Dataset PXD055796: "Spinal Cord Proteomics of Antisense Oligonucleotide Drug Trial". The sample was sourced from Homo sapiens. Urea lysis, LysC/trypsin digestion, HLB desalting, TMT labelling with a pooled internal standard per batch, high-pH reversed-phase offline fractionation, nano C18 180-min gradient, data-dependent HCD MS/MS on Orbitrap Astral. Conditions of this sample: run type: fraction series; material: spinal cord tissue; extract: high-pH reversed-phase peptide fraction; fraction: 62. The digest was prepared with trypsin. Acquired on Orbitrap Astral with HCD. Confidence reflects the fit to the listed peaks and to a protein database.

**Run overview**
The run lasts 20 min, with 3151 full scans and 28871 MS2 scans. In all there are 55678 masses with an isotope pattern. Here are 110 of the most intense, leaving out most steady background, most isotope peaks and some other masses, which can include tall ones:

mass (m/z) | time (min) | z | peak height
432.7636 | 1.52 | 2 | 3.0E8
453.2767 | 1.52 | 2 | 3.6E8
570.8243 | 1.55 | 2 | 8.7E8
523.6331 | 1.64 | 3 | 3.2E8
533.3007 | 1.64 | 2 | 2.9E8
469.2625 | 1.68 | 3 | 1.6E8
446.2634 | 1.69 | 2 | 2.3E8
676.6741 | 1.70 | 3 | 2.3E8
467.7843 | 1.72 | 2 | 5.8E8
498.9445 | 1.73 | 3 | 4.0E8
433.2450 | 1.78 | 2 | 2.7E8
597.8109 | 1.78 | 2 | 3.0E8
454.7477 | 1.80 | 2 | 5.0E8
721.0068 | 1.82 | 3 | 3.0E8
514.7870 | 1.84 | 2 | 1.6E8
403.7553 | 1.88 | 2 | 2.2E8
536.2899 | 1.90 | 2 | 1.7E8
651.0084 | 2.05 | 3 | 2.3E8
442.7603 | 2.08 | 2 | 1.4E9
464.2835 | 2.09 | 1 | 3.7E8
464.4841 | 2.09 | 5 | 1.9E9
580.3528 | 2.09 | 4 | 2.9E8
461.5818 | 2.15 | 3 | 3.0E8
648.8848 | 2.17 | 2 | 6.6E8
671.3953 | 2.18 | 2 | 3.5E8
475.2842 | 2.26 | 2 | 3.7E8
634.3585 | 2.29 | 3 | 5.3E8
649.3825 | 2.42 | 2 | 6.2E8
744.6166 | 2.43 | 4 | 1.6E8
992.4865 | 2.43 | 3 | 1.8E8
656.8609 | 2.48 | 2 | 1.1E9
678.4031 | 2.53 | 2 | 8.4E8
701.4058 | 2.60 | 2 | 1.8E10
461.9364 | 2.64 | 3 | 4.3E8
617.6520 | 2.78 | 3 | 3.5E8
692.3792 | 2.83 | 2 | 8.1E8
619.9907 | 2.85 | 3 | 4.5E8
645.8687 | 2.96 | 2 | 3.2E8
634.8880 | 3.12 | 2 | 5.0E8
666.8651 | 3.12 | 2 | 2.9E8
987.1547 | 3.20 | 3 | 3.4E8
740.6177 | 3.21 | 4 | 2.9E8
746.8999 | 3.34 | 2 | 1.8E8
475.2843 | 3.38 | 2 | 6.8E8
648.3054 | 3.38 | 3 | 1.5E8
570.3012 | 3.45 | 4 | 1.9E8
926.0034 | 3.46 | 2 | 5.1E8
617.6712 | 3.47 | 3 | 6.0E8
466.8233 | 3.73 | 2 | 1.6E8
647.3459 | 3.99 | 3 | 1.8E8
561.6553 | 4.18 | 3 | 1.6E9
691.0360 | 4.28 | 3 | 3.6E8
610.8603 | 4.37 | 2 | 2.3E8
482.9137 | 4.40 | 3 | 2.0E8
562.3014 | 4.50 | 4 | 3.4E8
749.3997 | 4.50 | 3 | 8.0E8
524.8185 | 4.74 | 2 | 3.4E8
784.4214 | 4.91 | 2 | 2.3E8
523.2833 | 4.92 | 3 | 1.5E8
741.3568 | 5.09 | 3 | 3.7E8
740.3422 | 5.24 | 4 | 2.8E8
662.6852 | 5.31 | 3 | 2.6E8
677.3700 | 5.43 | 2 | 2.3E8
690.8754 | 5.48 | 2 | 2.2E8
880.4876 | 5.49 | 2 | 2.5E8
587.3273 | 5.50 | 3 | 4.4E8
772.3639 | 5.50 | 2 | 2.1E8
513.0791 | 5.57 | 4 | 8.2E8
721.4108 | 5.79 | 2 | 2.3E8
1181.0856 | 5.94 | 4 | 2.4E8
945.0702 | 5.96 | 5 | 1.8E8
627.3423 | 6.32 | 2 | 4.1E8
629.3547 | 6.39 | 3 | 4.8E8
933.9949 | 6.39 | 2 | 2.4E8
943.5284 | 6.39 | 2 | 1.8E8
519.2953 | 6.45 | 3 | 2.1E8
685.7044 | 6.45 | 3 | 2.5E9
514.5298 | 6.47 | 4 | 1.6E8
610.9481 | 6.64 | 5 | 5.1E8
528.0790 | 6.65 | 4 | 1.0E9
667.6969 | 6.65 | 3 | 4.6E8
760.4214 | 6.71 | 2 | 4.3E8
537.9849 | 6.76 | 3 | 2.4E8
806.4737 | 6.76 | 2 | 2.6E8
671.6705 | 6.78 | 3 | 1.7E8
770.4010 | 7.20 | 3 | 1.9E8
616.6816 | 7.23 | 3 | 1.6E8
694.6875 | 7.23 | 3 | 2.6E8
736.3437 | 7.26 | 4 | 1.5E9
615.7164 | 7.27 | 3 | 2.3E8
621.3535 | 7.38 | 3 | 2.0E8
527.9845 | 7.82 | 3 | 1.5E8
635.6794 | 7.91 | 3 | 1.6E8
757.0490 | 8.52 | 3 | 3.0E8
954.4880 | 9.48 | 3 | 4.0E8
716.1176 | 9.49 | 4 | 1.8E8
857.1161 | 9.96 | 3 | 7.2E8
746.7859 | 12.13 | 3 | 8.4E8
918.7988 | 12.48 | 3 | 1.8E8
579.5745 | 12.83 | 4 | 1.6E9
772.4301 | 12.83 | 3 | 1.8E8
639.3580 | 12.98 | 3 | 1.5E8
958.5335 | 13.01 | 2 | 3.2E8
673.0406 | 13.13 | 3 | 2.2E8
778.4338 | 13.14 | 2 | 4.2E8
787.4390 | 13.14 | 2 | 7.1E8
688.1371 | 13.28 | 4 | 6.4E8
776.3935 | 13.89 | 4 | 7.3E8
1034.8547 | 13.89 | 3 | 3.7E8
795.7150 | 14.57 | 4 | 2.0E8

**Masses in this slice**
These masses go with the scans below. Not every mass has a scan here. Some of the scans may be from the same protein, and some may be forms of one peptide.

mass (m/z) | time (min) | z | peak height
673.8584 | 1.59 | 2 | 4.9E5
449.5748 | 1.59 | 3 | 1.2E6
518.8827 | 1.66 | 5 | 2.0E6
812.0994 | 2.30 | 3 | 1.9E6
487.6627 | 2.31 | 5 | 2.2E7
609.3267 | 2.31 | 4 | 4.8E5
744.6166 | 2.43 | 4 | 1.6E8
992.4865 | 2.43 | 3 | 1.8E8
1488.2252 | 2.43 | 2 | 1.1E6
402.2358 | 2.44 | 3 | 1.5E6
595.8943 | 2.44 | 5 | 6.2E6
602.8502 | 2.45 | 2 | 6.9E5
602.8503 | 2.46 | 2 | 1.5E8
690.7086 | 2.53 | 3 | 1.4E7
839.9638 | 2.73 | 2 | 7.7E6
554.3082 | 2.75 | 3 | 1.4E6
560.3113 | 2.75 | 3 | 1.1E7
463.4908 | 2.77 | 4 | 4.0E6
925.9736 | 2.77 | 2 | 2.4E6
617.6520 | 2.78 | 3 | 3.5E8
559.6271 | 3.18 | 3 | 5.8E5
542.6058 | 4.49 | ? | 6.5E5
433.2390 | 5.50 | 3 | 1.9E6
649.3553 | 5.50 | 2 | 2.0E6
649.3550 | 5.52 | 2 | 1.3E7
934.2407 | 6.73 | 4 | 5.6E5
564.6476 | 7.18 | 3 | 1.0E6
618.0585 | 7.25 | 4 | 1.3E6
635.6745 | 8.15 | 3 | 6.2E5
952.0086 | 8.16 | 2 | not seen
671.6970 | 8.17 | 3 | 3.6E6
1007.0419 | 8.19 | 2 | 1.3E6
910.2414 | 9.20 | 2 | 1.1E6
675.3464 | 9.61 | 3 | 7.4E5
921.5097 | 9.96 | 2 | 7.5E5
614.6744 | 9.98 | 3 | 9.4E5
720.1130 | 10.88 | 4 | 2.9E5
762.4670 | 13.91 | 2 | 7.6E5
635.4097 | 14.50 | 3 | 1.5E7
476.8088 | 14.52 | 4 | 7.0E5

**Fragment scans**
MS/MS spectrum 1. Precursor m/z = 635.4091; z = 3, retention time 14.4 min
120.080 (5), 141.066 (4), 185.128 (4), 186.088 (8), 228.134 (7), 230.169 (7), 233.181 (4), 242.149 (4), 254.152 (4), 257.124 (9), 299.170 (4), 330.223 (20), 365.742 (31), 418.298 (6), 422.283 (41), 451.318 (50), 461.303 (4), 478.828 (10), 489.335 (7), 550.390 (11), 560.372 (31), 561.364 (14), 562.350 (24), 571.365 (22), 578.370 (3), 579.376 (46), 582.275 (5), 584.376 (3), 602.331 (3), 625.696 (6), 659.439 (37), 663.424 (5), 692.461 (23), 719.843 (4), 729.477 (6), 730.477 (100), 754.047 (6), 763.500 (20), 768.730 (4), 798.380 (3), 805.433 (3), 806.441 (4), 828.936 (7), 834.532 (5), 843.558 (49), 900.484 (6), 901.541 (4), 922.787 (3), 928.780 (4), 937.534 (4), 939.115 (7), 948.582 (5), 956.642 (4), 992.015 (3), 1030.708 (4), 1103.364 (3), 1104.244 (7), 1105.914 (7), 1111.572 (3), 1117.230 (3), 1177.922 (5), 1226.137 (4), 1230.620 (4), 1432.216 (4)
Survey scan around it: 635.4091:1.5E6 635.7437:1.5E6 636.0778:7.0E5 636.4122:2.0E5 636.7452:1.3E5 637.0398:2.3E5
What each peak is: [(451.318, "y1"), (579.376, "y2"), (692.461, "y3"), (763.500, "y4"), (834.532, "y5"), (948.582, "y6"), (418.298, "b1"), (489.335, "b2"), (560.372, "b3"), (659.439, "b4"), (730.477, "b5"), (843.558, "b6"), (956.642, "b7"), (561.364, "y2-H2O"), (562.350, "y2-NH3"), (185.128, "internal-AL"), (186.088, "internal-NA"), (228.134, "internal-IN"), (242.149, "internal-IQ"), (257.124, "internal-NAA"), (299.170, "internal-INA")]
Candidate sequences:
#1 (+304.21)-LAAVALINAAIQK(+304.21) 99%

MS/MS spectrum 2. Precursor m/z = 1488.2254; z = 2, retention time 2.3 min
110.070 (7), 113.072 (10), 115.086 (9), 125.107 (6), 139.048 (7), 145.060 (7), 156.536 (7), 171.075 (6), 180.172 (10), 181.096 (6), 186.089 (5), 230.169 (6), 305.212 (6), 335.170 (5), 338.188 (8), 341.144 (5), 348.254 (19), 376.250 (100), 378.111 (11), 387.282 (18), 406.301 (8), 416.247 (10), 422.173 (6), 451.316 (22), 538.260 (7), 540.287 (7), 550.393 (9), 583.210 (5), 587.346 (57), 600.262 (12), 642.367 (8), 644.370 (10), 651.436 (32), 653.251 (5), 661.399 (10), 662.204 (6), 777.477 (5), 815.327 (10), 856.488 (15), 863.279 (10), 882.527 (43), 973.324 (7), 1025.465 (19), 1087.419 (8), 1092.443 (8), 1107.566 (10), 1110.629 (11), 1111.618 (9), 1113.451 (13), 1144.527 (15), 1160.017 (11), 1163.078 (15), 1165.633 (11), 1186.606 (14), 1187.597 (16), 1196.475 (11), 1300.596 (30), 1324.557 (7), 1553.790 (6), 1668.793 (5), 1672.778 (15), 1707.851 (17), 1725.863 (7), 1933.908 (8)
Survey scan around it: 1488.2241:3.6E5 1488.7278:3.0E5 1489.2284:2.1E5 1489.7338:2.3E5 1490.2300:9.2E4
What each peak is: [(451.316, "y1"), (550.393, "y2"), (651.436, "y3"), (882.527, "y6"), (1111.618, "y8"), (1144.527, "y21^2"), (1300.596, "y24^2"), (376.250, "b1"), (587.346, "b3"), (856.488, "b6"), (1186.606, "b10"), (777.477, "y5-H2O"), (1725.863, "y15-CH4SO"), (1672.778, "b16-CH4SO"), (348.254, "a1"), (145.060, "internal-SG"), (305.212, "intact tag")]
Candidate sequences:
#1 (+304.21)-APNTPASGAN(+0.98)GDGSM(+15.99)SQTQSGSTVK(+304.21) 85%

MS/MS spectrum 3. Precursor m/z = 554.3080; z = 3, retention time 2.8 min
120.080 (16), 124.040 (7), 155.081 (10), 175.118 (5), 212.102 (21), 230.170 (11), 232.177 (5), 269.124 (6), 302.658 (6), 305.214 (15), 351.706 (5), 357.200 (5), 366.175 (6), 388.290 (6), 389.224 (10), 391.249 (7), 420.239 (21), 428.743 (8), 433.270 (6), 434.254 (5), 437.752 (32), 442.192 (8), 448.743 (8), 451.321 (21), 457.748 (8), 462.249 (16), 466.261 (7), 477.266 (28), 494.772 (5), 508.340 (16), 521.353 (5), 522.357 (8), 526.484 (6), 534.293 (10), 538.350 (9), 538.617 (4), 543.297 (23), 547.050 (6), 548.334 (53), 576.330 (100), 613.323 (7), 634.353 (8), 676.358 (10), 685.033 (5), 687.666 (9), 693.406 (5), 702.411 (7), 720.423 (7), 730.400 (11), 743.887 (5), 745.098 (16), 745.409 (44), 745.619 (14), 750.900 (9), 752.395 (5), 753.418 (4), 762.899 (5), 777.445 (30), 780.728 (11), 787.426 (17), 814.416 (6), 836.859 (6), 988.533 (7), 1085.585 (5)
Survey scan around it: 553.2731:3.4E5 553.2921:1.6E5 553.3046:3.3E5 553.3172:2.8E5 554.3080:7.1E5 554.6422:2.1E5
What each peak is: [(451.321, "y1"), (508.340, "y2"), (720.423, "y4"), (777.445, "y5"), (389.224, "y5^2"), (437.752, "y6^2"), (466.261, "y7^2"), (988.533, "y8"), (494.772, "y8^2"), (1085.585, "y9"), (543.297, "y9^2"), (420.239, "b1"), (477.266, "b2"), (576.330, "b3"), (730.400, "b5"), (787.426, "b6"), (702.411, "y4-H2O"), (351.706, "y4-H2O^2"), (428.743, "y6-H2O^2"), (457.748, "y7-NH3^2"), (534.293, "y9-H2O^2"), (548.334, "a3"), (155.081, "internal-PG"), (212.102, "internal-PGG"), (269.124, "internal-GGPG"), (366.175, "internal-PGGPG"), (305.214, "intact tag")]
Candidate sequences:
#1 (+304.21)-DGVPGGPGET(-18.01)GK(+304.21) 60%
#2 (+304.21)-DGVPGGPGE(-18.01)TGK(+304.21) 30%
Too few site-determining ions to place the modification firmly.

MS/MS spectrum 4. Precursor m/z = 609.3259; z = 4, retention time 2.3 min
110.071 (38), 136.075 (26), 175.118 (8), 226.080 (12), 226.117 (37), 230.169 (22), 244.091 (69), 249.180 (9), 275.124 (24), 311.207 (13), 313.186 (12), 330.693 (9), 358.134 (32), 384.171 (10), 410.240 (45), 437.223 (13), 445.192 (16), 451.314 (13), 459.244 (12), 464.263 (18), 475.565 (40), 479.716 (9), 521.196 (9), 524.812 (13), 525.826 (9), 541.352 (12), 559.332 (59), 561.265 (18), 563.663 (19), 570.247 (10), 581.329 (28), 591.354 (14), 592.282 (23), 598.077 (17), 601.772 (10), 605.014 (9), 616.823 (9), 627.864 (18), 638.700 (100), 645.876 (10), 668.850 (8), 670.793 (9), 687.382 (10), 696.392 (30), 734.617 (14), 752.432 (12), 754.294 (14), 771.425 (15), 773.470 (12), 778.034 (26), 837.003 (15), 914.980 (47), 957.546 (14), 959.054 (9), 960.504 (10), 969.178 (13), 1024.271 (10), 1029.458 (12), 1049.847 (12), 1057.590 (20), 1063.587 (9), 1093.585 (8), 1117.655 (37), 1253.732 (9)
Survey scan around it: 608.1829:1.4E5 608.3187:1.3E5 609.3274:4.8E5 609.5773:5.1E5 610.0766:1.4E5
What each peak is: [(175.118, "y1"), (1117.655, "y7"), (559.332, "y7^2"), (627.864, "y8^2"), (696.392, "y9^2"), (563.663, "y12^3"), (957.546, "y15^2"), (638.700, "y15^3"), (244.091, "b2"), (358.134, "b3"), (521.196, "b4"), (687.382, "y9-H2O^2"), (226.080, "b2-H2O"), (226.117, "internal-PGA"), (313.186, "internal-GAIA"), (410.240, "internal-PGAIA"), (459.244, "internal-AIHH"), (110.071, "immonium H"), (136.075, "immonium Y")]
Candidate sequences:
#1 DQNYPGAIAIHHPNVAEK(+304.21)R 90%

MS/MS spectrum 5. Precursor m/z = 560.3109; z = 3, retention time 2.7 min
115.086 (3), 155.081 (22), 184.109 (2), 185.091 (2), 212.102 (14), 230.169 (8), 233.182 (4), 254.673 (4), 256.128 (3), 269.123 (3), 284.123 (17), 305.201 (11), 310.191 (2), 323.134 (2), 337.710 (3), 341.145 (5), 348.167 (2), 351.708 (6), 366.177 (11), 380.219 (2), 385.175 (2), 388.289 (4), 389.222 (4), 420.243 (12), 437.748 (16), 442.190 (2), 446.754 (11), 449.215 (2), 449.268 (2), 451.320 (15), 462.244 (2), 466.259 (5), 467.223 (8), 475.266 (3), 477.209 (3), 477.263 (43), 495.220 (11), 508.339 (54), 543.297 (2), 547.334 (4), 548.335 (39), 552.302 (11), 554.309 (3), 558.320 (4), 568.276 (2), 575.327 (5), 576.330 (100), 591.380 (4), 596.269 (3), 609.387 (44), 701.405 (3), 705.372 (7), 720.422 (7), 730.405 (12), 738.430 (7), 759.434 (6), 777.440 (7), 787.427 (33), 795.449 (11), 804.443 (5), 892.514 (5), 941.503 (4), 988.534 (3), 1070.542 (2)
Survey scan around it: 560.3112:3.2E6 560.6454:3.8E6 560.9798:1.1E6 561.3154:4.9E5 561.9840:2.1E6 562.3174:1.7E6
What each peak is: [(451.320, "y1"), (508.339, "y2"), (254.673, "y2^2"), (609.387, "y3"), (305.201, "y3^2"), (738.430, "y4"), (795.449, "y5"), (892.514, "y6"), (446.754, "y6^2"), (475.266, "y7^2"), (552.302, "y9^2"), (420.243, "b1"), (477.263, "b2"), (576.330, "b3"), (730.405, "b5"), (787.427, "b6"), (941.503, "b8"), (1070.542, "b9"), (591.380, "y3-H2O"), (720.422, "y4-H2O"), (777.440, "y5-H2O"), (389.222, "y5-H2O^2"), (437.748, "y6-H2O^2"), (466.259, "y7-H2O^2"), (988.534, "y8-H2O"), (543.297, "y9-H2O^2"), (558.320, "b3-H2O"), (449.268, "a2"), (548.335, "a3"), (759.434, "a6"), (554.309, "parent-H2O^3"), (155.081, "internal-PG"), (212.102, "internal-PGG"), (269.123, "internal-GGPG"), (284.123, "internal-PGE"), (341.145, "internal-GPGE"), (366.177, "internal-PGGPG"), (442.190, "internal-PGETG"), (495.220, "internal-PGGPGE")]
Candidate sequences:
#1 (+304.21)-DGVPGGPGETGK(+304.21) 99%

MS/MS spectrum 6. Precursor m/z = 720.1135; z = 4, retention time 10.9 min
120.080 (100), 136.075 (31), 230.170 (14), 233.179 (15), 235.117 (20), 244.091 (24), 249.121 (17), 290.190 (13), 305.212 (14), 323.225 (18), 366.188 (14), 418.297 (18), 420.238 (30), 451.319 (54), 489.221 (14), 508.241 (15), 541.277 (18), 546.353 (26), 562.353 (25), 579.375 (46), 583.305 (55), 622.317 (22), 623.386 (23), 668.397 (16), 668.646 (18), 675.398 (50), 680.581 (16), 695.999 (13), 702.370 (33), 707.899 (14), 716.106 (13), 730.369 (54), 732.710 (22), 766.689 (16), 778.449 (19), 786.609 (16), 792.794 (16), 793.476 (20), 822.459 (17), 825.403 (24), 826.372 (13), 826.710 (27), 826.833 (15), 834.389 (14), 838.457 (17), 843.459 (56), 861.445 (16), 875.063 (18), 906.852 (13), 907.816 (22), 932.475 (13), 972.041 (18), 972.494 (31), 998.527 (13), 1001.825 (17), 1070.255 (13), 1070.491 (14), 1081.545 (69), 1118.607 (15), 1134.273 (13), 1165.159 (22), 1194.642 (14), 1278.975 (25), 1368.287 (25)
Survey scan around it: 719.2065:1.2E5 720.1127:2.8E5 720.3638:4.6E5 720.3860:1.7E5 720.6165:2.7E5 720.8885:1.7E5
What each peak is: [(451.319, "y1"), (579.375, "y2"), (290.190, "y2^2"), (793.476, "y4"), (420.238, "b1"), (583.305, "b2"), (730.369, "b3"), (843.459, "b4"), (972.494, "b5"), (562.353, "y2-NH3"), (702.370, "a3"), (120.080, "immonium F"), (136.075, "immonium Y"), (305.212, "intact tag")]
Candidate sequences:
#1 (+304.21)-DYFLEFEGDPHC(+57.02)LR(+0.98)DVQK(+304.21) 40%

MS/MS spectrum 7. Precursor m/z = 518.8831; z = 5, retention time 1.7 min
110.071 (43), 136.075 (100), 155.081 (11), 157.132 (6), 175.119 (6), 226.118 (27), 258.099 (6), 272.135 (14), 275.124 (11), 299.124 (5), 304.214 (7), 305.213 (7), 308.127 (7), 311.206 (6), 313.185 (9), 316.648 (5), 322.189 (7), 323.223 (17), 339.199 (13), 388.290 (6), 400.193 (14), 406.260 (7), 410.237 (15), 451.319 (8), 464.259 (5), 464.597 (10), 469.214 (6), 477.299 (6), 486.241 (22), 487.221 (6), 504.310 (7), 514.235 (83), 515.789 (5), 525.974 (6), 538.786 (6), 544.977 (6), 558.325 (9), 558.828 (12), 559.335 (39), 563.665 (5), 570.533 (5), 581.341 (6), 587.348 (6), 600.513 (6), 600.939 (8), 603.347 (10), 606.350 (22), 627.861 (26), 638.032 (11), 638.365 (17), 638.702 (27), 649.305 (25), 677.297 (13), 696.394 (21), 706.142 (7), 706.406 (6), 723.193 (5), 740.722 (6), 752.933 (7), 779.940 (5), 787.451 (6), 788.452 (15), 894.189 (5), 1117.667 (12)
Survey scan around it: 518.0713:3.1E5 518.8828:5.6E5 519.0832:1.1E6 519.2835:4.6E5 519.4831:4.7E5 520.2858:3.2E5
Against scan 4, the neutral mass is about 156.10 Da heavier. Recurring here: scan 4's y1, y7, y7^2, y8^2, y9^2, y12^3 and y15^3. Shifted by that mass: that scan's b2 to 400.193 (b3 here), b3 to 514.235 (b4 here), b4 to 677.297 (b5 here).
What each peak is: [(175.119, "y1"), (304.214, "y2^2"), (1117.667, "y7"), (559.335, "y7^2"), (627.861, "y8^2"), (696.394, "y9^2"), (464.597, "y9^3"), (752.933, "y10^2"), (788.452, "y11^2"), (525.974, "y11^3"), (563.665, "y12^3"), (587.348, "y13^3"), (606.350, "y14^3"), (638.702, "y15^3"), (272.135, "b2"), (400.193, "b3"), (514.235, "b4"), (677.297, "b5"), (779.940, "y11-NH3^2"), (486.241, "a4"), (649.305, "a5"), (155.081, "internal-PG"), (226.118, "internal-PGA"), (275.124, "internal-HH"), (313.185, "internal-GAIA"), (322.189, "internal-AIH"), (339.199, "internal-PGAI"), (410.237, "internal-PGAIA"), (110.071, "immonium H"), (136.075, "immonium Y"), (305.213, "intact tag")]
Candidate sequences:
#1 RDQNYPGAIAIHHPNVAEK(+304.21)R 99%

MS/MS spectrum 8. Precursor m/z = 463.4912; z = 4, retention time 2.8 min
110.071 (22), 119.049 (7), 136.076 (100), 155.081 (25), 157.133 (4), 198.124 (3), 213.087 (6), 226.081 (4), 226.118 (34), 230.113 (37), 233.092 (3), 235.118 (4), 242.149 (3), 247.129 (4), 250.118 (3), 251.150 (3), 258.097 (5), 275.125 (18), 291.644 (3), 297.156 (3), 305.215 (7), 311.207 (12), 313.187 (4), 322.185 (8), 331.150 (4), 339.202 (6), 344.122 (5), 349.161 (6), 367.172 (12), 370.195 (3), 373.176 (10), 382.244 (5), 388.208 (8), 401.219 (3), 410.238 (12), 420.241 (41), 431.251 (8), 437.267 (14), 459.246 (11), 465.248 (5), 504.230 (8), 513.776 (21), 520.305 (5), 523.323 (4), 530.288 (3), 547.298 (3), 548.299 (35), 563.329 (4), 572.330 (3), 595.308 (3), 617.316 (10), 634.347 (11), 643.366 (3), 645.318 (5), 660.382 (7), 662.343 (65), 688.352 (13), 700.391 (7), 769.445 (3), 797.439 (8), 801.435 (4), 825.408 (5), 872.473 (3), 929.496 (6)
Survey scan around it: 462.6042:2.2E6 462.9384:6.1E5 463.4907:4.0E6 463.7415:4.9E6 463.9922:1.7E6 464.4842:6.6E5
What each peak is: [(230.113, "y2"), (367.172, "y3"), (504.230, "y4"), (617.316, "y5"), (688.352, "y6"), (801.435, "y7"), (401.219, "y7^2"), (872.473, "y8"), (929.496, "y9"), (465.248, "y9^2"), (513.776, "y10^2"), (595.308, "y11^2"), (420.241, "b1"), (548.299, "b2"), (662.343, "b3"), (825.408, "b4"), (213.087, "y2-NH3"), (349.161, "y3-H2O"), (530.288, "b2-H2O"), (645.318, "b3-NH3"), (520.305, "a2"), (634.347, "a3"), (155.081, "internal-PG"), (226.118, "internal-PGA"), (235.118, "internal-HP"), (242.149, "internal-GAI"), (247.129, "internal-HH-CO"), (251.150, "internal-IH"), (275.125, "internal-HH"), (313.187, "internal-GAIA"), (322.185, "internal-AIH"), (339.202, "internal-PGAI"), (388.208, "internal-IHH"), (410.238, "internal-PGAIA"), (459.246, "internal-AIHH"), (523.323, "internal-PGAIAI"), (110.071, "immonium H"), (136.076, "immonium Y"), (305.215, "intact tag")]
Candidate sequences:
#1 (+304.21)-DQNYPGAIAIHHPN 99%

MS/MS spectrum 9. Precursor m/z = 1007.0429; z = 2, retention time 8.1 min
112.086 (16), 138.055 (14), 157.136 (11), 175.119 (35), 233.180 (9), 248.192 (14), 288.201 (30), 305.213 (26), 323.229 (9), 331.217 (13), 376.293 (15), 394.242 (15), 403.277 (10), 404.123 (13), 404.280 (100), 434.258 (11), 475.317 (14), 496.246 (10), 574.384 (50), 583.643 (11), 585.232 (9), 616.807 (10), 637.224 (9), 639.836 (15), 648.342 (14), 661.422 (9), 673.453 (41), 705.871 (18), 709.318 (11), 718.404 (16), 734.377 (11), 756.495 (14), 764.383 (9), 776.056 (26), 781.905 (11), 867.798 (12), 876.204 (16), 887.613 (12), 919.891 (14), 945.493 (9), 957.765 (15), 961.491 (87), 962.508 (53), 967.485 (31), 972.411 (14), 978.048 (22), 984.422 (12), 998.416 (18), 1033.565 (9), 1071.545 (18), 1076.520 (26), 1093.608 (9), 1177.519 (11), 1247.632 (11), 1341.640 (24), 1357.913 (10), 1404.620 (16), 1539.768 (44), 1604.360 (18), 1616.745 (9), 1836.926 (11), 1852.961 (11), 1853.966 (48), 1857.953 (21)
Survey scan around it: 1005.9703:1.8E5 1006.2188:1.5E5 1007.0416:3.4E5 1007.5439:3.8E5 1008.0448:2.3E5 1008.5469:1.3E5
What each peak is: [(175.119, "y1"), (288.201, "y2"), (718.404, "y6"), (961.491, "y8"), (1076.520, "y9"), (404.280, "b1"), (475.317, "b2"), (574.384, "b3"), (673.453, "b4"), (756.495, "b5-H2O"), (112.086, "immonium R-NH3"), (305.213, "intact tag")]
Candidate sequences:
#1 (+304.21)-VAVVTYN(+0.98)NEVTTEIR 98%

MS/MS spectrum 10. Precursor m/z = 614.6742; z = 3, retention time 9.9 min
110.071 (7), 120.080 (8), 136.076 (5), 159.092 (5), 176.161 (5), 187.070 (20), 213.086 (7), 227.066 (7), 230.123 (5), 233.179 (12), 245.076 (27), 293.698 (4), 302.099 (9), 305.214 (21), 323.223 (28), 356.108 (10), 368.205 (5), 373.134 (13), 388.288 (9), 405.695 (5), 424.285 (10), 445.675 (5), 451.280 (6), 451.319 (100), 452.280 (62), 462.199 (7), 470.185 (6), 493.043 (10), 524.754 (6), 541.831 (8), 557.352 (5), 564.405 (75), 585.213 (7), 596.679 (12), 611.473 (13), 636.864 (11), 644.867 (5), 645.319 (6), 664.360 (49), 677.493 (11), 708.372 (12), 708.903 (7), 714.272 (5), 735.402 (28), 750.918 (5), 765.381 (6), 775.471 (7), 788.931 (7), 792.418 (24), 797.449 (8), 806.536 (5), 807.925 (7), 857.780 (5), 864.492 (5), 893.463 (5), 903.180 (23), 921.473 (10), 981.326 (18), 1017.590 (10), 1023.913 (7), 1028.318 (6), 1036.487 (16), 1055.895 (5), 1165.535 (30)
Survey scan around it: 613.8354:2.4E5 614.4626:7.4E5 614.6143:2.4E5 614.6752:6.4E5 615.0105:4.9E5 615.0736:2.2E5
What each peak is: [(451.319, "y1"), (564.405, "y2"), (677.493, "y3"), (806.536, "y4"), (452.280, "b1"), (664.360, "b3"), (735.402, "b4"), (792.418, "b5"), (921.473, "b6"), (1036.487, "b7"), (1165.535, "b8"), (424.285, "a1"), (187.070, "internal-DA"), (213.086, "internal-PD"), (227.066, "internal-ED-H2O"), (245.076, "internal-ED"), (302.099, "internal-GED"), (373.134, "internal-DAGE"), (470.185, "internal-PDAGE"), (585.213, "internal-PDAGED"), (120.080, "immonium F"), (305.214, "intact tag")]
Candidate sequences:
#1 (+304.21)-FPDAGEDELLK(+304.21) 99%

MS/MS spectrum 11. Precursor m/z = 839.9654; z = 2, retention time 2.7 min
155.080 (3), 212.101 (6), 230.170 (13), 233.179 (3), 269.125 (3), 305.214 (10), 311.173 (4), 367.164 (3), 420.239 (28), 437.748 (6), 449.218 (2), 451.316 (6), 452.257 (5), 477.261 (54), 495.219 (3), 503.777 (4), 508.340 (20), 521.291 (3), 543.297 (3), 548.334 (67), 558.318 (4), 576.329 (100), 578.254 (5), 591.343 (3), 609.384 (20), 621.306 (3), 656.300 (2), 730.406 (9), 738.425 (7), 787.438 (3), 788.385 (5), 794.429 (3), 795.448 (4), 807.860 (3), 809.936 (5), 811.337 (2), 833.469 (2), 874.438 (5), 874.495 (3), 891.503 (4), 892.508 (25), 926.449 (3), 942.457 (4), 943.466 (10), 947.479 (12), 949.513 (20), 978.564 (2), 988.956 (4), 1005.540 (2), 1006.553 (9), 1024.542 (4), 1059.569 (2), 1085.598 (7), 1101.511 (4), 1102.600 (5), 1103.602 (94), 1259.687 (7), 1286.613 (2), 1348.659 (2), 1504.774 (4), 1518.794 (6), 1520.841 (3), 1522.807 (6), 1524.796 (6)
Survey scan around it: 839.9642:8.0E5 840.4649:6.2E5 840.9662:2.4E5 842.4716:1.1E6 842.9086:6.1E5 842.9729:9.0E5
The same neutral mass as scan 5, at another charge and at about the same time. The peaks in common include that scan's b5, b6, y1, y2, y3, y4, y5 and y6.
What each peak is: [(451.316, "y1"), (508.340, "y2"), (609.384, "y3"), (738.425, "y4"), (795.448, "y5"), (892.508, "y6"), (949.513, "y7"), (1006.553, "y8"), (503.777, "y8^2"), (1103.602, "y9"), (1259.687, "y11"), (420.239, "b1"), (477.261, "b2"), (576.329, "b3"), (730.406, "b5"), (787.438, "b6"), (874.495, "y6-H2O"), (437.748, "y6-H2O^2"), (1085.598, "y9-H2O"), (543.297, "y9-H2O^2"), (558.318, "b3-H2O"), (548.334, "a3"), (155.080, "internal-PG"), (212.101, "internal-PGG"), (269.125, "internal-GGPG"), (311.173, "internal-GVPG"), (495.219, "internal-PGGPGE"), (305.214, "intact tag")]
Candidate sequences:
#1 (+304.21)-DGVPGGPGETGK(+304.21) 99%

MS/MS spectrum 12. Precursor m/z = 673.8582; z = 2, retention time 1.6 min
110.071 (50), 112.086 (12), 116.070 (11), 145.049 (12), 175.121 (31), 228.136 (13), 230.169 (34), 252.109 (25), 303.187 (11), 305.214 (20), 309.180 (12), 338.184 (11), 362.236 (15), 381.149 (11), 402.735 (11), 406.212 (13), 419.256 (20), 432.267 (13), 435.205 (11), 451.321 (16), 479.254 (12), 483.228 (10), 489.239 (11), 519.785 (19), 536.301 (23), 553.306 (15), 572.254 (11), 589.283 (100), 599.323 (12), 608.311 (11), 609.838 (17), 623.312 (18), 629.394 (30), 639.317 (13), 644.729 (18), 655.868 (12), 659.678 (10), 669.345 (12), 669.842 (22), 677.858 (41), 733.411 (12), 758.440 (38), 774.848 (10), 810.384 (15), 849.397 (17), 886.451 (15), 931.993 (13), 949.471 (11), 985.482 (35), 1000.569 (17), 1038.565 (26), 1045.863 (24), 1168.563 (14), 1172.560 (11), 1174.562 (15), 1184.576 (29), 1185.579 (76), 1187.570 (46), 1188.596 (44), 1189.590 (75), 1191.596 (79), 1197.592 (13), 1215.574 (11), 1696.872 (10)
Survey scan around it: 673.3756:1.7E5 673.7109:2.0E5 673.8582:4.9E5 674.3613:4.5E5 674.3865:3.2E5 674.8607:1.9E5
What each peak is: [(175.121, "y1"), (338.184, "y2"), (589.283, "y4"), (985.482, "y8"), (362.236, "b1"), (419.256, "b2"), (629.394, "b4"), (758.440, "b5"), (435.205, "y3-NH3"), (572.254, "y4-NH3"), (381.149, "internal-EHN"), (110.071, "immonium H"), (112.086, "immonium R-NH3"), (305.214, "intact tag")]
Candidate sequences:
#1 (+304.21)-GGPLEHNYR 99%

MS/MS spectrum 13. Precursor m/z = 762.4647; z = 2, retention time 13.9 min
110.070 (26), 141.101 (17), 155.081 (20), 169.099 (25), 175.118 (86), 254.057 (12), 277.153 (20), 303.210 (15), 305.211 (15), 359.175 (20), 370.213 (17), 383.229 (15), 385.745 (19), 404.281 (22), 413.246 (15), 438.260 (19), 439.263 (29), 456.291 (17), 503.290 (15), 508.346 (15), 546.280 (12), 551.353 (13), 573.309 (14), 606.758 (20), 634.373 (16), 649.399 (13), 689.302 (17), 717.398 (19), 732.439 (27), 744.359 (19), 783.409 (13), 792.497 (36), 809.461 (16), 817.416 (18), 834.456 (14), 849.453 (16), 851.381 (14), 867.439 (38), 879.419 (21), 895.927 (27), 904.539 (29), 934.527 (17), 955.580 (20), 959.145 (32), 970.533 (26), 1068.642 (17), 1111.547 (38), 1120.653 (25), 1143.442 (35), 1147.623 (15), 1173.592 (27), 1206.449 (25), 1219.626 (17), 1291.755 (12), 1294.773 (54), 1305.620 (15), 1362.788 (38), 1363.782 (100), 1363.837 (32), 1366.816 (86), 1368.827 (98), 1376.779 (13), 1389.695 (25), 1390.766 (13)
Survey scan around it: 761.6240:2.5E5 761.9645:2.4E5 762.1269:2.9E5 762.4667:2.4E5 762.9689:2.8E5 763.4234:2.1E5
What each peak is: [(175.118, "y1"), (456.291, "y4"), (732.439, "y6"), (1120.653, "y9"), (404.281, "b1"), (551.353, "b2"), (792.497, "b4"), (1068.642, "b6"), (439.263, "y4-NH3")]
Candidate sequences:
#1 (+304.21)-VFLQYLPAIR 99%

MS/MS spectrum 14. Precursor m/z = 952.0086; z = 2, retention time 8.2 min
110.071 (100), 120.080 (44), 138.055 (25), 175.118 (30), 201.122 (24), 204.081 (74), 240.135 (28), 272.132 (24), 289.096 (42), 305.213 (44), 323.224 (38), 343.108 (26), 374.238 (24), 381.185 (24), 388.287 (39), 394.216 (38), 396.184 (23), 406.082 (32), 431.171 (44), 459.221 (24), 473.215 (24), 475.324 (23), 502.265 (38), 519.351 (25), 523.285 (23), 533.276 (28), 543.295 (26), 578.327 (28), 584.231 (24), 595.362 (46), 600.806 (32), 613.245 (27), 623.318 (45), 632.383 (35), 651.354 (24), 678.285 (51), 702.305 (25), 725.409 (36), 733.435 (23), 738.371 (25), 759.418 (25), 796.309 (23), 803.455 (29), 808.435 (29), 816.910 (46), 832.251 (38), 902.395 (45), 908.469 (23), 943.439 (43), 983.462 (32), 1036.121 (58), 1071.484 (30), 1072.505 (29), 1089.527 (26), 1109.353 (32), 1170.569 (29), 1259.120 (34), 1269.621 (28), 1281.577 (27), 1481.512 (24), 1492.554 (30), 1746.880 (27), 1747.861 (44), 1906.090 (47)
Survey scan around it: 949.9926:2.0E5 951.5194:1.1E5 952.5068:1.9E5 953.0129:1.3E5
What each peak is: [(175.118, "y1"), (1170.569, "y11"), (1269.621, "y12"), (519.351, "b2"), (733.435, "b4"), (272.132, "y2-NH3"), (305.213, "intact tag")]
Candidate sequences:
#1 (+304.21)-LTDVVIGAPGEEENR 70%

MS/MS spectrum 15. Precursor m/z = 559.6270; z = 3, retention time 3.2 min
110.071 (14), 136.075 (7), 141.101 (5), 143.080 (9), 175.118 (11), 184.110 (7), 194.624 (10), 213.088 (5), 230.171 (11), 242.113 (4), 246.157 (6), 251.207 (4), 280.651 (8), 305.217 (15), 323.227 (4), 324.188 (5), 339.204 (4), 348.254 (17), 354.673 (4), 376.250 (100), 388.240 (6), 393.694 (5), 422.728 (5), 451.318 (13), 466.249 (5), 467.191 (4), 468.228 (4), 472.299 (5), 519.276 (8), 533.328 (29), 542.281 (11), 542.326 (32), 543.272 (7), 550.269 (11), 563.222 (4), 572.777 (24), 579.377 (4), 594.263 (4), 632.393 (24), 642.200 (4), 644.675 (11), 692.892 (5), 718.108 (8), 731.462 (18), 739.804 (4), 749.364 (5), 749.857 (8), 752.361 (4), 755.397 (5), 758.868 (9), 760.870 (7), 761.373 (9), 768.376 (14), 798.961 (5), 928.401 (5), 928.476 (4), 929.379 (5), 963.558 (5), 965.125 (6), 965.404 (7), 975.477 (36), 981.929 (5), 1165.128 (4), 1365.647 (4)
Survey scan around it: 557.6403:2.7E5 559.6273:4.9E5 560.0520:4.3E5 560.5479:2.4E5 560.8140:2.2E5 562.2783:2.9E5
What each peak is: [(175.118, "y1"), (388.240, "y3"), (194.624, "y3^2"), (280.651, "y5^2"), (393.694, "y7^2"), (572.777, "y10^2"), (533.328, "b2"), (632.393, "b3"), (731.462, "b4"), (542.281, "y5-H2O"), (543.272, "y5-NH3"), (768.376, "y7-H2O"), (928.401, "y8-H2O"), (929.379, "y8-NH3"), (305.217, "intact tag")]
Candidate sequences:
#1 (+304.21)-IDVVC(+57.02)PEGDGRR 99%

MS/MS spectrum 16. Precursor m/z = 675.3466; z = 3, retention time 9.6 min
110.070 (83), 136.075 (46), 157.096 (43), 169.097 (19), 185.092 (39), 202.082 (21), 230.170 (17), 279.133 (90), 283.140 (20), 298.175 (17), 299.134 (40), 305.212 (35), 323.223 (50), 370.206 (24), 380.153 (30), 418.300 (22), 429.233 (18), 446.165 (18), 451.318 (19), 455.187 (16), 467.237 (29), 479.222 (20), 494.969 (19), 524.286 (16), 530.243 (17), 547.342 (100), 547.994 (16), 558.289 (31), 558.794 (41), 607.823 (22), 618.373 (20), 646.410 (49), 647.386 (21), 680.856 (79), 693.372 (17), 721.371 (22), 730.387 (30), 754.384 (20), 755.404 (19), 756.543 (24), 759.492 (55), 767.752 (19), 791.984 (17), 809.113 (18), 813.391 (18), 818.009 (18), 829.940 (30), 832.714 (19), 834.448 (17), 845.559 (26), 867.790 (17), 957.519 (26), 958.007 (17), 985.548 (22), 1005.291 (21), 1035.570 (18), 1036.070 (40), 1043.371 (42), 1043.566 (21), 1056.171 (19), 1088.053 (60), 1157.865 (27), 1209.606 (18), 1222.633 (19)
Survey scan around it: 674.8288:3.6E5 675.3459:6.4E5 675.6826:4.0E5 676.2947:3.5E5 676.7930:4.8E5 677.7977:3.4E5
What each peak is: [(279.133, "y2"), (418.300, "b1"), (547.342, "b2"), (646.410, "b3"), (759.492, "b4"), (680.856, "b9^2"), (730.387, "b10^2"), (829.940, "b12^2"), (110.070, "immonium H"), (136.075, "immonium Y"), (305.212, "intact tag")]
Candidate sequences:
#1 (+304.21)-IEVLYGDEHVAQSPY 99%

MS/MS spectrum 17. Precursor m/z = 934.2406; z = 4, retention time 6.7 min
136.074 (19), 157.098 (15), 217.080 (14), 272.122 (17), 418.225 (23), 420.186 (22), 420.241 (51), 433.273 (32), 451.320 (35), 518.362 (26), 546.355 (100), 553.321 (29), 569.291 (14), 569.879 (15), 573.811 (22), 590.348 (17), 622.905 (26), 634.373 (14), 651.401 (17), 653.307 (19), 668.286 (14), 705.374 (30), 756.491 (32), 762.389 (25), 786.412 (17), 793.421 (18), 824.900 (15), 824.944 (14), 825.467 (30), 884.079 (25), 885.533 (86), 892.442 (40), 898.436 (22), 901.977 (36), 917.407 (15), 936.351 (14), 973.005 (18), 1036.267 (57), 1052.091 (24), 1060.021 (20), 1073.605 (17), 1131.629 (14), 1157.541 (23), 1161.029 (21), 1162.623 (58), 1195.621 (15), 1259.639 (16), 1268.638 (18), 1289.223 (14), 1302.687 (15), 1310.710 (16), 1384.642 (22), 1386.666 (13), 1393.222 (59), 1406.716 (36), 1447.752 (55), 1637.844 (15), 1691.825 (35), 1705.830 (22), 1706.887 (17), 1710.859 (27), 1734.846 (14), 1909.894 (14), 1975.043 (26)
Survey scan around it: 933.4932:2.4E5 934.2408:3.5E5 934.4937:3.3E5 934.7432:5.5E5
What each peak is: [(451.320, "y1"), (651.401, "y3"), (825.467, "y5"), (1268.638, "y22^2"), (433.273, "b1"), (546.355, "b2"), (756.491, "b4"), (885.533, "b5"), (1406.716, "b24^2"), (634.373, "y3-NH3"), (1259.639, "y22-H2O^2"), (1706.887, "b14-NH3"), (518.362, "a2"), (272.122, "internal-SPS"), (653.307, "internal-PLEPES"), (668.286, "internal-PPQEES")]
Candidate sequences:
#1 (+304.21)-QLPLEPESPSGQVGPRPAPPQEESPSSEAK(+304.21) 90%

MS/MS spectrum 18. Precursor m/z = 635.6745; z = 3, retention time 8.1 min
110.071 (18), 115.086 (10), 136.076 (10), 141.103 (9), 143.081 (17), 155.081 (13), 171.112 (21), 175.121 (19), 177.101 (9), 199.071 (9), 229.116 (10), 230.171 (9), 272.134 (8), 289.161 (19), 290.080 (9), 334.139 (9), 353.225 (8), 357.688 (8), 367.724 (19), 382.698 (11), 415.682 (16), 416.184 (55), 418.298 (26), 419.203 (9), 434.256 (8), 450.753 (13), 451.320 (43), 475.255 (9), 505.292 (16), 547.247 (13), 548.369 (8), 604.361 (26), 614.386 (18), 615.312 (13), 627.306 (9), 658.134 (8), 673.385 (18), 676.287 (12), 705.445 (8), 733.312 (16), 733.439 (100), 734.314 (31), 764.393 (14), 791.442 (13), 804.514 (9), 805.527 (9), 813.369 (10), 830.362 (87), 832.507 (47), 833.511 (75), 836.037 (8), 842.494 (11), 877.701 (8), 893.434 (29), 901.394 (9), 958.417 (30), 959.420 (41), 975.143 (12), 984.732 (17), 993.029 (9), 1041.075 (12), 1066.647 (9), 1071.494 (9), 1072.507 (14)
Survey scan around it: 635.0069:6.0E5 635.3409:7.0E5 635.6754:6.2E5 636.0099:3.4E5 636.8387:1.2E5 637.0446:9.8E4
What each peak is: [(175.121, "y1"), (289.161, "y2"), (547.247, "y4"), (676.287, "y5"), (733.312, "y6"), (830.362, "y7"), (415.682, "y7^2"), (901.394, "y8"), (958.417, "y9"), (1071.494, "y10"), (418.298, "b1"), (733.439, "b4"), (832.507, "b5"), (272.134, "y2-NH3"), (705.445, "a4"), (804.514, "a5"), (416.184, "y7^2 13C"), (734.314, "y6 13C"), (833.511, "b5 13C"), (959.420, "y9 13C")]
Candidate sequences:
#1 (+304.21)-LTDVVIGAPGEEENR selected as M+2 99%

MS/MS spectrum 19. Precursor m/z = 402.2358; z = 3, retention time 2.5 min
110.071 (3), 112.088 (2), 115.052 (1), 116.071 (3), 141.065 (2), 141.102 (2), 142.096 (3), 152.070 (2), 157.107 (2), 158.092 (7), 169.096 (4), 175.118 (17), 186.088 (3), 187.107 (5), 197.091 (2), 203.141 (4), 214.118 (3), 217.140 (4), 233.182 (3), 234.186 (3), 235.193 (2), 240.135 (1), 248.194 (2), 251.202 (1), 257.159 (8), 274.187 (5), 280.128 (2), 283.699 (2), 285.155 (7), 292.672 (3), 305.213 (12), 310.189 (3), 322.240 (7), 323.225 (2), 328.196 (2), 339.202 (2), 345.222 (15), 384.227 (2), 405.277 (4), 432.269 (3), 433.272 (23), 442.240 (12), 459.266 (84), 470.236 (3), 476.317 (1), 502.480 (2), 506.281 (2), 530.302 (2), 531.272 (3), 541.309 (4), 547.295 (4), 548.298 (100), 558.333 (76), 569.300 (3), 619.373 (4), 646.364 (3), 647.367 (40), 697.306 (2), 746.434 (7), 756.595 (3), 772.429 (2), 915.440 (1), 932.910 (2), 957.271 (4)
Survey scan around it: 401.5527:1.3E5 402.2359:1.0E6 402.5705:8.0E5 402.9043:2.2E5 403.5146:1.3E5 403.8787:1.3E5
What each peak is: [(175.118, "y1"), (274.187, "y2"), (345.222, "y3"), (459.266, "y4"), (558.333, "y5"), (772.429, "y7"), (433.272, "b1"), (548.298, "b2"), (647.367, "b3"), (746.434, "b4"), (157.107, "y1-H2O"), (158.092, "y1-NH3"), (257.159, "y2-NH3"), (328.196, "y3-NH3"), (442.240, "y4-NH3"), (541.309, "y5-NH3"), (531.272, "b2-NH3"), (405.277, "a1"), (619.373, "a3"), (186.088, "internal-NA"), (214.118, "internal-VN"), (285.155, "internal-VNA"), (112.088, "immonium R-NH3"), (305.213, "intact tag")]
Candidate sequences:
#1 (+304.21)-QDVVNAVR 99%

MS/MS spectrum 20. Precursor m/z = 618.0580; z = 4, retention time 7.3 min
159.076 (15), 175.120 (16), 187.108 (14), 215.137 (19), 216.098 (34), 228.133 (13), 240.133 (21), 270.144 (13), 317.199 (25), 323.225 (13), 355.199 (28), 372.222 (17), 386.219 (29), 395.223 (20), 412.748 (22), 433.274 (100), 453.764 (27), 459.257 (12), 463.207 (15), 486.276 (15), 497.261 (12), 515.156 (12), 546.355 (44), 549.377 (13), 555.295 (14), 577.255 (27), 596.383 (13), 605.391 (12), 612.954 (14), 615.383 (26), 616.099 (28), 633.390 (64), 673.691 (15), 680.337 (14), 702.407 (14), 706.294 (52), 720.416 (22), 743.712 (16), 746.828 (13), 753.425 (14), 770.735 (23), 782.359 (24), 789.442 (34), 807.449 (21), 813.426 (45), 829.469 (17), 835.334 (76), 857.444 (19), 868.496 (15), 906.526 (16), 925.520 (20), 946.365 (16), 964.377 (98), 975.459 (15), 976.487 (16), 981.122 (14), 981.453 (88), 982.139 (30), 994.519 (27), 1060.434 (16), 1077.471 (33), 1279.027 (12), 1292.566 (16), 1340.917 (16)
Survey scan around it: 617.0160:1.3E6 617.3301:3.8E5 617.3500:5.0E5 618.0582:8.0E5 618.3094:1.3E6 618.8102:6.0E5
What each peak is: [(175.120, "y1"), (463.207, "y3"), (577.255, "y4"), (706.294, "y5"), (835.334, "y6"), (964.377, "y7"), (1077.471, "y8"), (1292.566, "y10"), (782.359, "y13^2"), (433.274, "b1"), (546.355, "b2"), (633.390, "b3"), (720.416, "b4"), (807.449, "b5"), (906.526, "b6"), (946.365, "y7-H2O"), (1060.434, "y8-NH3"), (615.383, "b3-H2O"), (702.407, "b4-H2O"), (789.442, "b5-H2O"), (605.391, "a3"), (159.076, "internal-TG"), (187.108, "internal-SV"), (215.137, "internal-LT"), (216.098, "internal-TN"), (228.133, "internal-NI")]
Candidate sequences:
#1 (+304.21)-QLSSSVTGLTNIEEENC(+57.02)QR 99%

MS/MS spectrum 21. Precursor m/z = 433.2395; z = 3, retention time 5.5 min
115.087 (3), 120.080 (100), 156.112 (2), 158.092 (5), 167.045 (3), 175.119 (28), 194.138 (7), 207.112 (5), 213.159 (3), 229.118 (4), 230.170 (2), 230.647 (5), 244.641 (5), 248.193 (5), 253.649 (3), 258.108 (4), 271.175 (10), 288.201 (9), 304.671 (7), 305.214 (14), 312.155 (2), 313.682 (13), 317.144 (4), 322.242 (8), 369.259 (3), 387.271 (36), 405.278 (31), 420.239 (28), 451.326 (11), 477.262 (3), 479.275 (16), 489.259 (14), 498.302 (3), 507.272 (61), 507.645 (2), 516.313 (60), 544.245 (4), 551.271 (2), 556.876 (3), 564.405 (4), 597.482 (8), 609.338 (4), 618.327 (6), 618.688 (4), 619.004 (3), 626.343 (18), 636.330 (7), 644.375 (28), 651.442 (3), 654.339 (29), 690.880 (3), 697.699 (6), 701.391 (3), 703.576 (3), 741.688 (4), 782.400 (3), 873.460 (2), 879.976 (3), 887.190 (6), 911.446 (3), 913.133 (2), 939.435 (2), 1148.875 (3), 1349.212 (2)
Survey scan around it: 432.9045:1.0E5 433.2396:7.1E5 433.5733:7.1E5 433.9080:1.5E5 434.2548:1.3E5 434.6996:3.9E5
What each peak is: [(175.119, "y1"), (288.201, "y2"), (387.271, "y3"), (194.138, "y3^2"), (516.313, "y4"), (644.375, "y5"), (420.239, "b1"), (507.272, "b2"), (654.339, "b3"), (782.400, "b4"), (911.446, "b5"), (158.092, "y1-NH3"), (271.175, "y2-NH3"), (369.259, "y3-H2O"), (498.302, "y4-H2O"), (313.682, "y5-H2O^2"), (489.259, "b2-H2O"), (636.330, "b3-H2O"), (479.275, "a2"), (626.343, "a3"), (213.159, "internal-VL"), (229.118, "internal-EV"), (258.108, "internal-QE"), (120.080, "immonium F"), (305.214, "intact tag")]
Candidate sequences:
#1 (+304.21)-DSFQEVLR 99%

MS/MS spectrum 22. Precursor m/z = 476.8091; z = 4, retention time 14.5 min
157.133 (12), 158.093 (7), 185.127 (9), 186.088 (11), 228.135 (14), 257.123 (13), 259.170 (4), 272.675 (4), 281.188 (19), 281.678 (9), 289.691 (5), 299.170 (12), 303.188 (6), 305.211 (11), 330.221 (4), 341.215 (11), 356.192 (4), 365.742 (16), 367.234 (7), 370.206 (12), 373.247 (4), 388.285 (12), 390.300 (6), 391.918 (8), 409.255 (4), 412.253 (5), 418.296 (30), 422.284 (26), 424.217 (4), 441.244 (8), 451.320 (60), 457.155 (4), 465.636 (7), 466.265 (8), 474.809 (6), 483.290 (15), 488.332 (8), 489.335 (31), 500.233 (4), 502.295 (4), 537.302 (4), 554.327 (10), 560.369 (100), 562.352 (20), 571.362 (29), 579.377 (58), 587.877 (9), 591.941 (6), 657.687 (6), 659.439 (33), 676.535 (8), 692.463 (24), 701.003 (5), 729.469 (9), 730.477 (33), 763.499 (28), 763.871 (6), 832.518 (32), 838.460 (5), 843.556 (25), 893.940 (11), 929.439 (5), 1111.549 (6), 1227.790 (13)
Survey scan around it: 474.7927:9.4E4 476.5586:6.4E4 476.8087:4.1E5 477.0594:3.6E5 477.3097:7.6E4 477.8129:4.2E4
Same neutral mass as scan 1, in a different charge state and at about the same time. Recurring here: that scan's b3, b4, b5, b6, y1, y2, y3 and y4.
What each peak is: [(451.320, "y1"), (579.377, "y2"), (692.463, "y3"), (763.499, "y4"), (587.877, "y8^2"), (418.296, "b1"), (489.335, "b2"), (560.369, "b3"), (659.439, "b4"), (730.477, "b5"), (843.556, "b6"), (562.352, "y2-NH3"), (281.678, "y2-NH3^2"), (409.255, "y5-NH3^2"), (390.300, "a1"), (157.133, "internal-AL-CO"), (158.093, "internal-NA-CO"), (185.127, "internal-AL"), (186.088, "internal-NA"), (228.135, "internal-IN"), (257.123, "internal-NAA"), (299.170, "internal-INA"), (341.215, "internal-LIN"), (370.206, "internal-INAA"), (412.253, "internal-ALIN"), (305.211, "intact tag")]
Candidate sequences:
#1 (+304.21)-LAAVALINAAIQK(+304.21) 99%

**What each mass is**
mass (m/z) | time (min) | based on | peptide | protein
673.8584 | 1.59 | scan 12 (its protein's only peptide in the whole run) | (+304.21)-GGPLEHNYR | CA5B (rests on one peptide)
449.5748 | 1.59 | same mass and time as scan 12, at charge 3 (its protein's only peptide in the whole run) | (+304.21)-GGPLEHNYR | CA5B (rests on one peptide)
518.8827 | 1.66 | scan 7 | RDQNYPGAIAIHHPNVAEK(+304.21)R | Protease 1 (P15636) of Achromobacter lyticus, a contaminant
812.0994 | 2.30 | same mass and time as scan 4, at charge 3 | DQNYPGAIAIHHPNVAEK(+304.21)R | Protease 1 (P15636) of Achromobacter lyticus, a contaminant
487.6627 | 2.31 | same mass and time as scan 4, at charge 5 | DQNYPGAIAIHHPNVAEK(+304.21)R | Protease 1 (P15636) of Achromobacter lyticus, a contaminant
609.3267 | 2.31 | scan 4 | DQNYPGAIAIHHPNVAEK(+304.21)R | Protease 1 (P15636) of Achromobacter lyticus, a contaminant
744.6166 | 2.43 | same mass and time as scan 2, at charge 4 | (+304.21)-APNTPASGAN(+0.98)GDGSM(+15.99)SQTQSGSTVK(+304.21) | Protease 1 (P15636) of Achromobacter lyticus, a contaminant
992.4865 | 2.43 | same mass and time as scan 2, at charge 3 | (+304.21)-APNTPASGAN(+0.98)GDGSM(+15.99)SQTQSGSTVK(+304.21) | Protease 1 (P15636) of Achromobacter lyticus, a contaminant
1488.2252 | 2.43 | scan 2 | (+304.21)-APNTPASGAN(+0.98)GDGSM(+15.99)SQTQSGSTVK(+304.21) | Protease 1 (P15636) of Achromobacter lyticus, a contaminant
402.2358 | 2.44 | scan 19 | (+304.21)-QDVVNAVR | COL6A3
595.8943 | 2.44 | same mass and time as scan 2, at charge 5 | (+304.21)-APNTPASGAN(+0.98)GDGSM(+15.99)SQTQSGSTVK(+304.21) | Protease 1 (P15636) of Achromobacter lyticus, a contaminant
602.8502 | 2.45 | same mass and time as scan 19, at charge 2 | (+304.21)-QDVVNAVR | COL6A3
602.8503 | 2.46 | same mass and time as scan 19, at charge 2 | (+304.21)-QDVVNAVR | COL6A3
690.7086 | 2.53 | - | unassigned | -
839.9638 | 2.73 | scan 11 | (+304.21)-DGVPGGPGETGK(+304.21) | COL6A3
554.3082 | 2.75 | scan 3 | (+304.21)-DGVPGGPGET(-18.01)GK(+304.21) (site uncertain) | COL6A3
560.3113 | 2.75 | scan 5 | (+304.21)-DGVPGGPGETGK(+304.21) | COL6A3
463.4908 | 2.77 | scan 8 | (+304.21)-DQNYPGAIAIHHPN | Protease 1 (P15636) of Achromobacter lyticus, a contaminant
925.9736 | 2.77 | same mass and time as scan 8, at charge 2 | (+304.21)-DQNYPGAIAIHHPN | Protease 1 (P15636) of Achromobacter lyticus, a contaminant
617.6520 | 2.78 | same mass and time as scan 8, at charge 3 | (+304.21)-DQNYPGAIAIHHPN | Protease 1 (P15636) of Achromobacter lyticus, a contaminant
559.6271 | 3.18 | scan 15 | (+304.21)-IDVVC(+57.02)PEGDGRR | Protease 1 (P15636) of Achromobacter lyticus, a contaminant
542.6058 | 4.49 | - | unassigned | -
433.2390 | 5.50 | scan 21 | (+304.21)-DSFQEVLR | COL6A3
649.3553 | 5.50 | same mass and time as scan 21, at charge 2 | (+304.21)-DSFQEVLR | COL6A3
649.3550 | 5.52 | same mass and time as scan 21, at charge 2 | (+304.21)-DSFQEVLR | COL6A3
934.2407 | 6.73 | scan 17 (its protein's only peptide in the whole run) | (+304.21)-QLPLEPESPSGQVGPRPAPPQEESPSSEAK(+304.21) | MAP7D1 (rests on one peptide)
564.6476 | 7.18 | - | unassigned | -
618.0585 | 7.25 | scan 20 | (+304.21)-QLSSSVTGLTNIEEENC(+57.02)QR | IQGAP1
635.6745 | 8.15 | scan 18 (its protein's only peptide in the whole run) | (+304.21)-LTDVVIGAPGEEENR selected as M+2 | ITGAX (rests on one peptide)
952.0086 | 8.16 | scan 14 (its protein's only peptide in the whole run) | (+304.21)-LTDVVIGAPGEEENR (uncertain) | ITGAX, if the peptide is right (rests on one peptide)
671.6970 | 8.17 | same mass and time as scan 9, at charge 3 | (+304.21)-VAVVTYN(+0.98)NEVTTEIR | COL6A3
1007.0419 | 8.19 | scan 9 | (+304.21)-VAVVTYN(+0.98)NEVTTEIR | COL6A3
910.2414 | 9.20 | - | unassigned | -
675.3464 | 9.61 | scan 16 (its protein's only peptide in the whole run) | (+304.21)-IEVLYGDEHVAQSPY | POGLUT3 (rests on one peptide)
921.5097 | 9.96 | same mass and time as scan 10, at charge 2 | (+304.21)-FPDAGEDELLK(+304.21) | IQGAP1
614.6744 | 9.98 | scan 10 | (+304.21)-FPDAGEDELLK(+304.21) | IQGAP1
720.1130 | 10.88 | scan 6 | (+304.21)-DYFLEFEGDPHC(+57.02)LR(+0.98)DVQK(+304.21) (only a guess) | GNA13, if the peptide is right
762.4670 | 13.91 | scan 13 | (+304.21)-VFLQYLPAIR | GNA13
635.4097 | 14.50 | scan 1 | (+304.21)-LAAVALINAAIQK(+304.21) | IQGAP1
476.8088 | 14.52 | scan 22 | (+304.21)-LAAVALINAAIQK(+304.21) | IQGAP1

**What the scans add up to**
- Scans 1, 10, 20 and 22: 3 peptides of Ras GTPase-activating-like protein IQGAP1 (IQGAP1, P46940). These scans cover residues 389-401, 478-496 and 1175-1185 of its 1657 residues.
- Scans 2, 4, 7, 8 and 15: 5 peptides of Protease 1 (P15636, Achromobacter lyticus), a common contaminant. These scans cover residues 213-224, 287-311 and 342-361 of its 653 residues.
- Scans 3, 5, 9, 11, 19 and 21: 4 peptides of Collagen alpha-3(VI) chain (COL6A3, P12111). These scans cover residues 1089-1096, 1653-1660, 2185-2196 and 2445-2459 of its 3177 residues.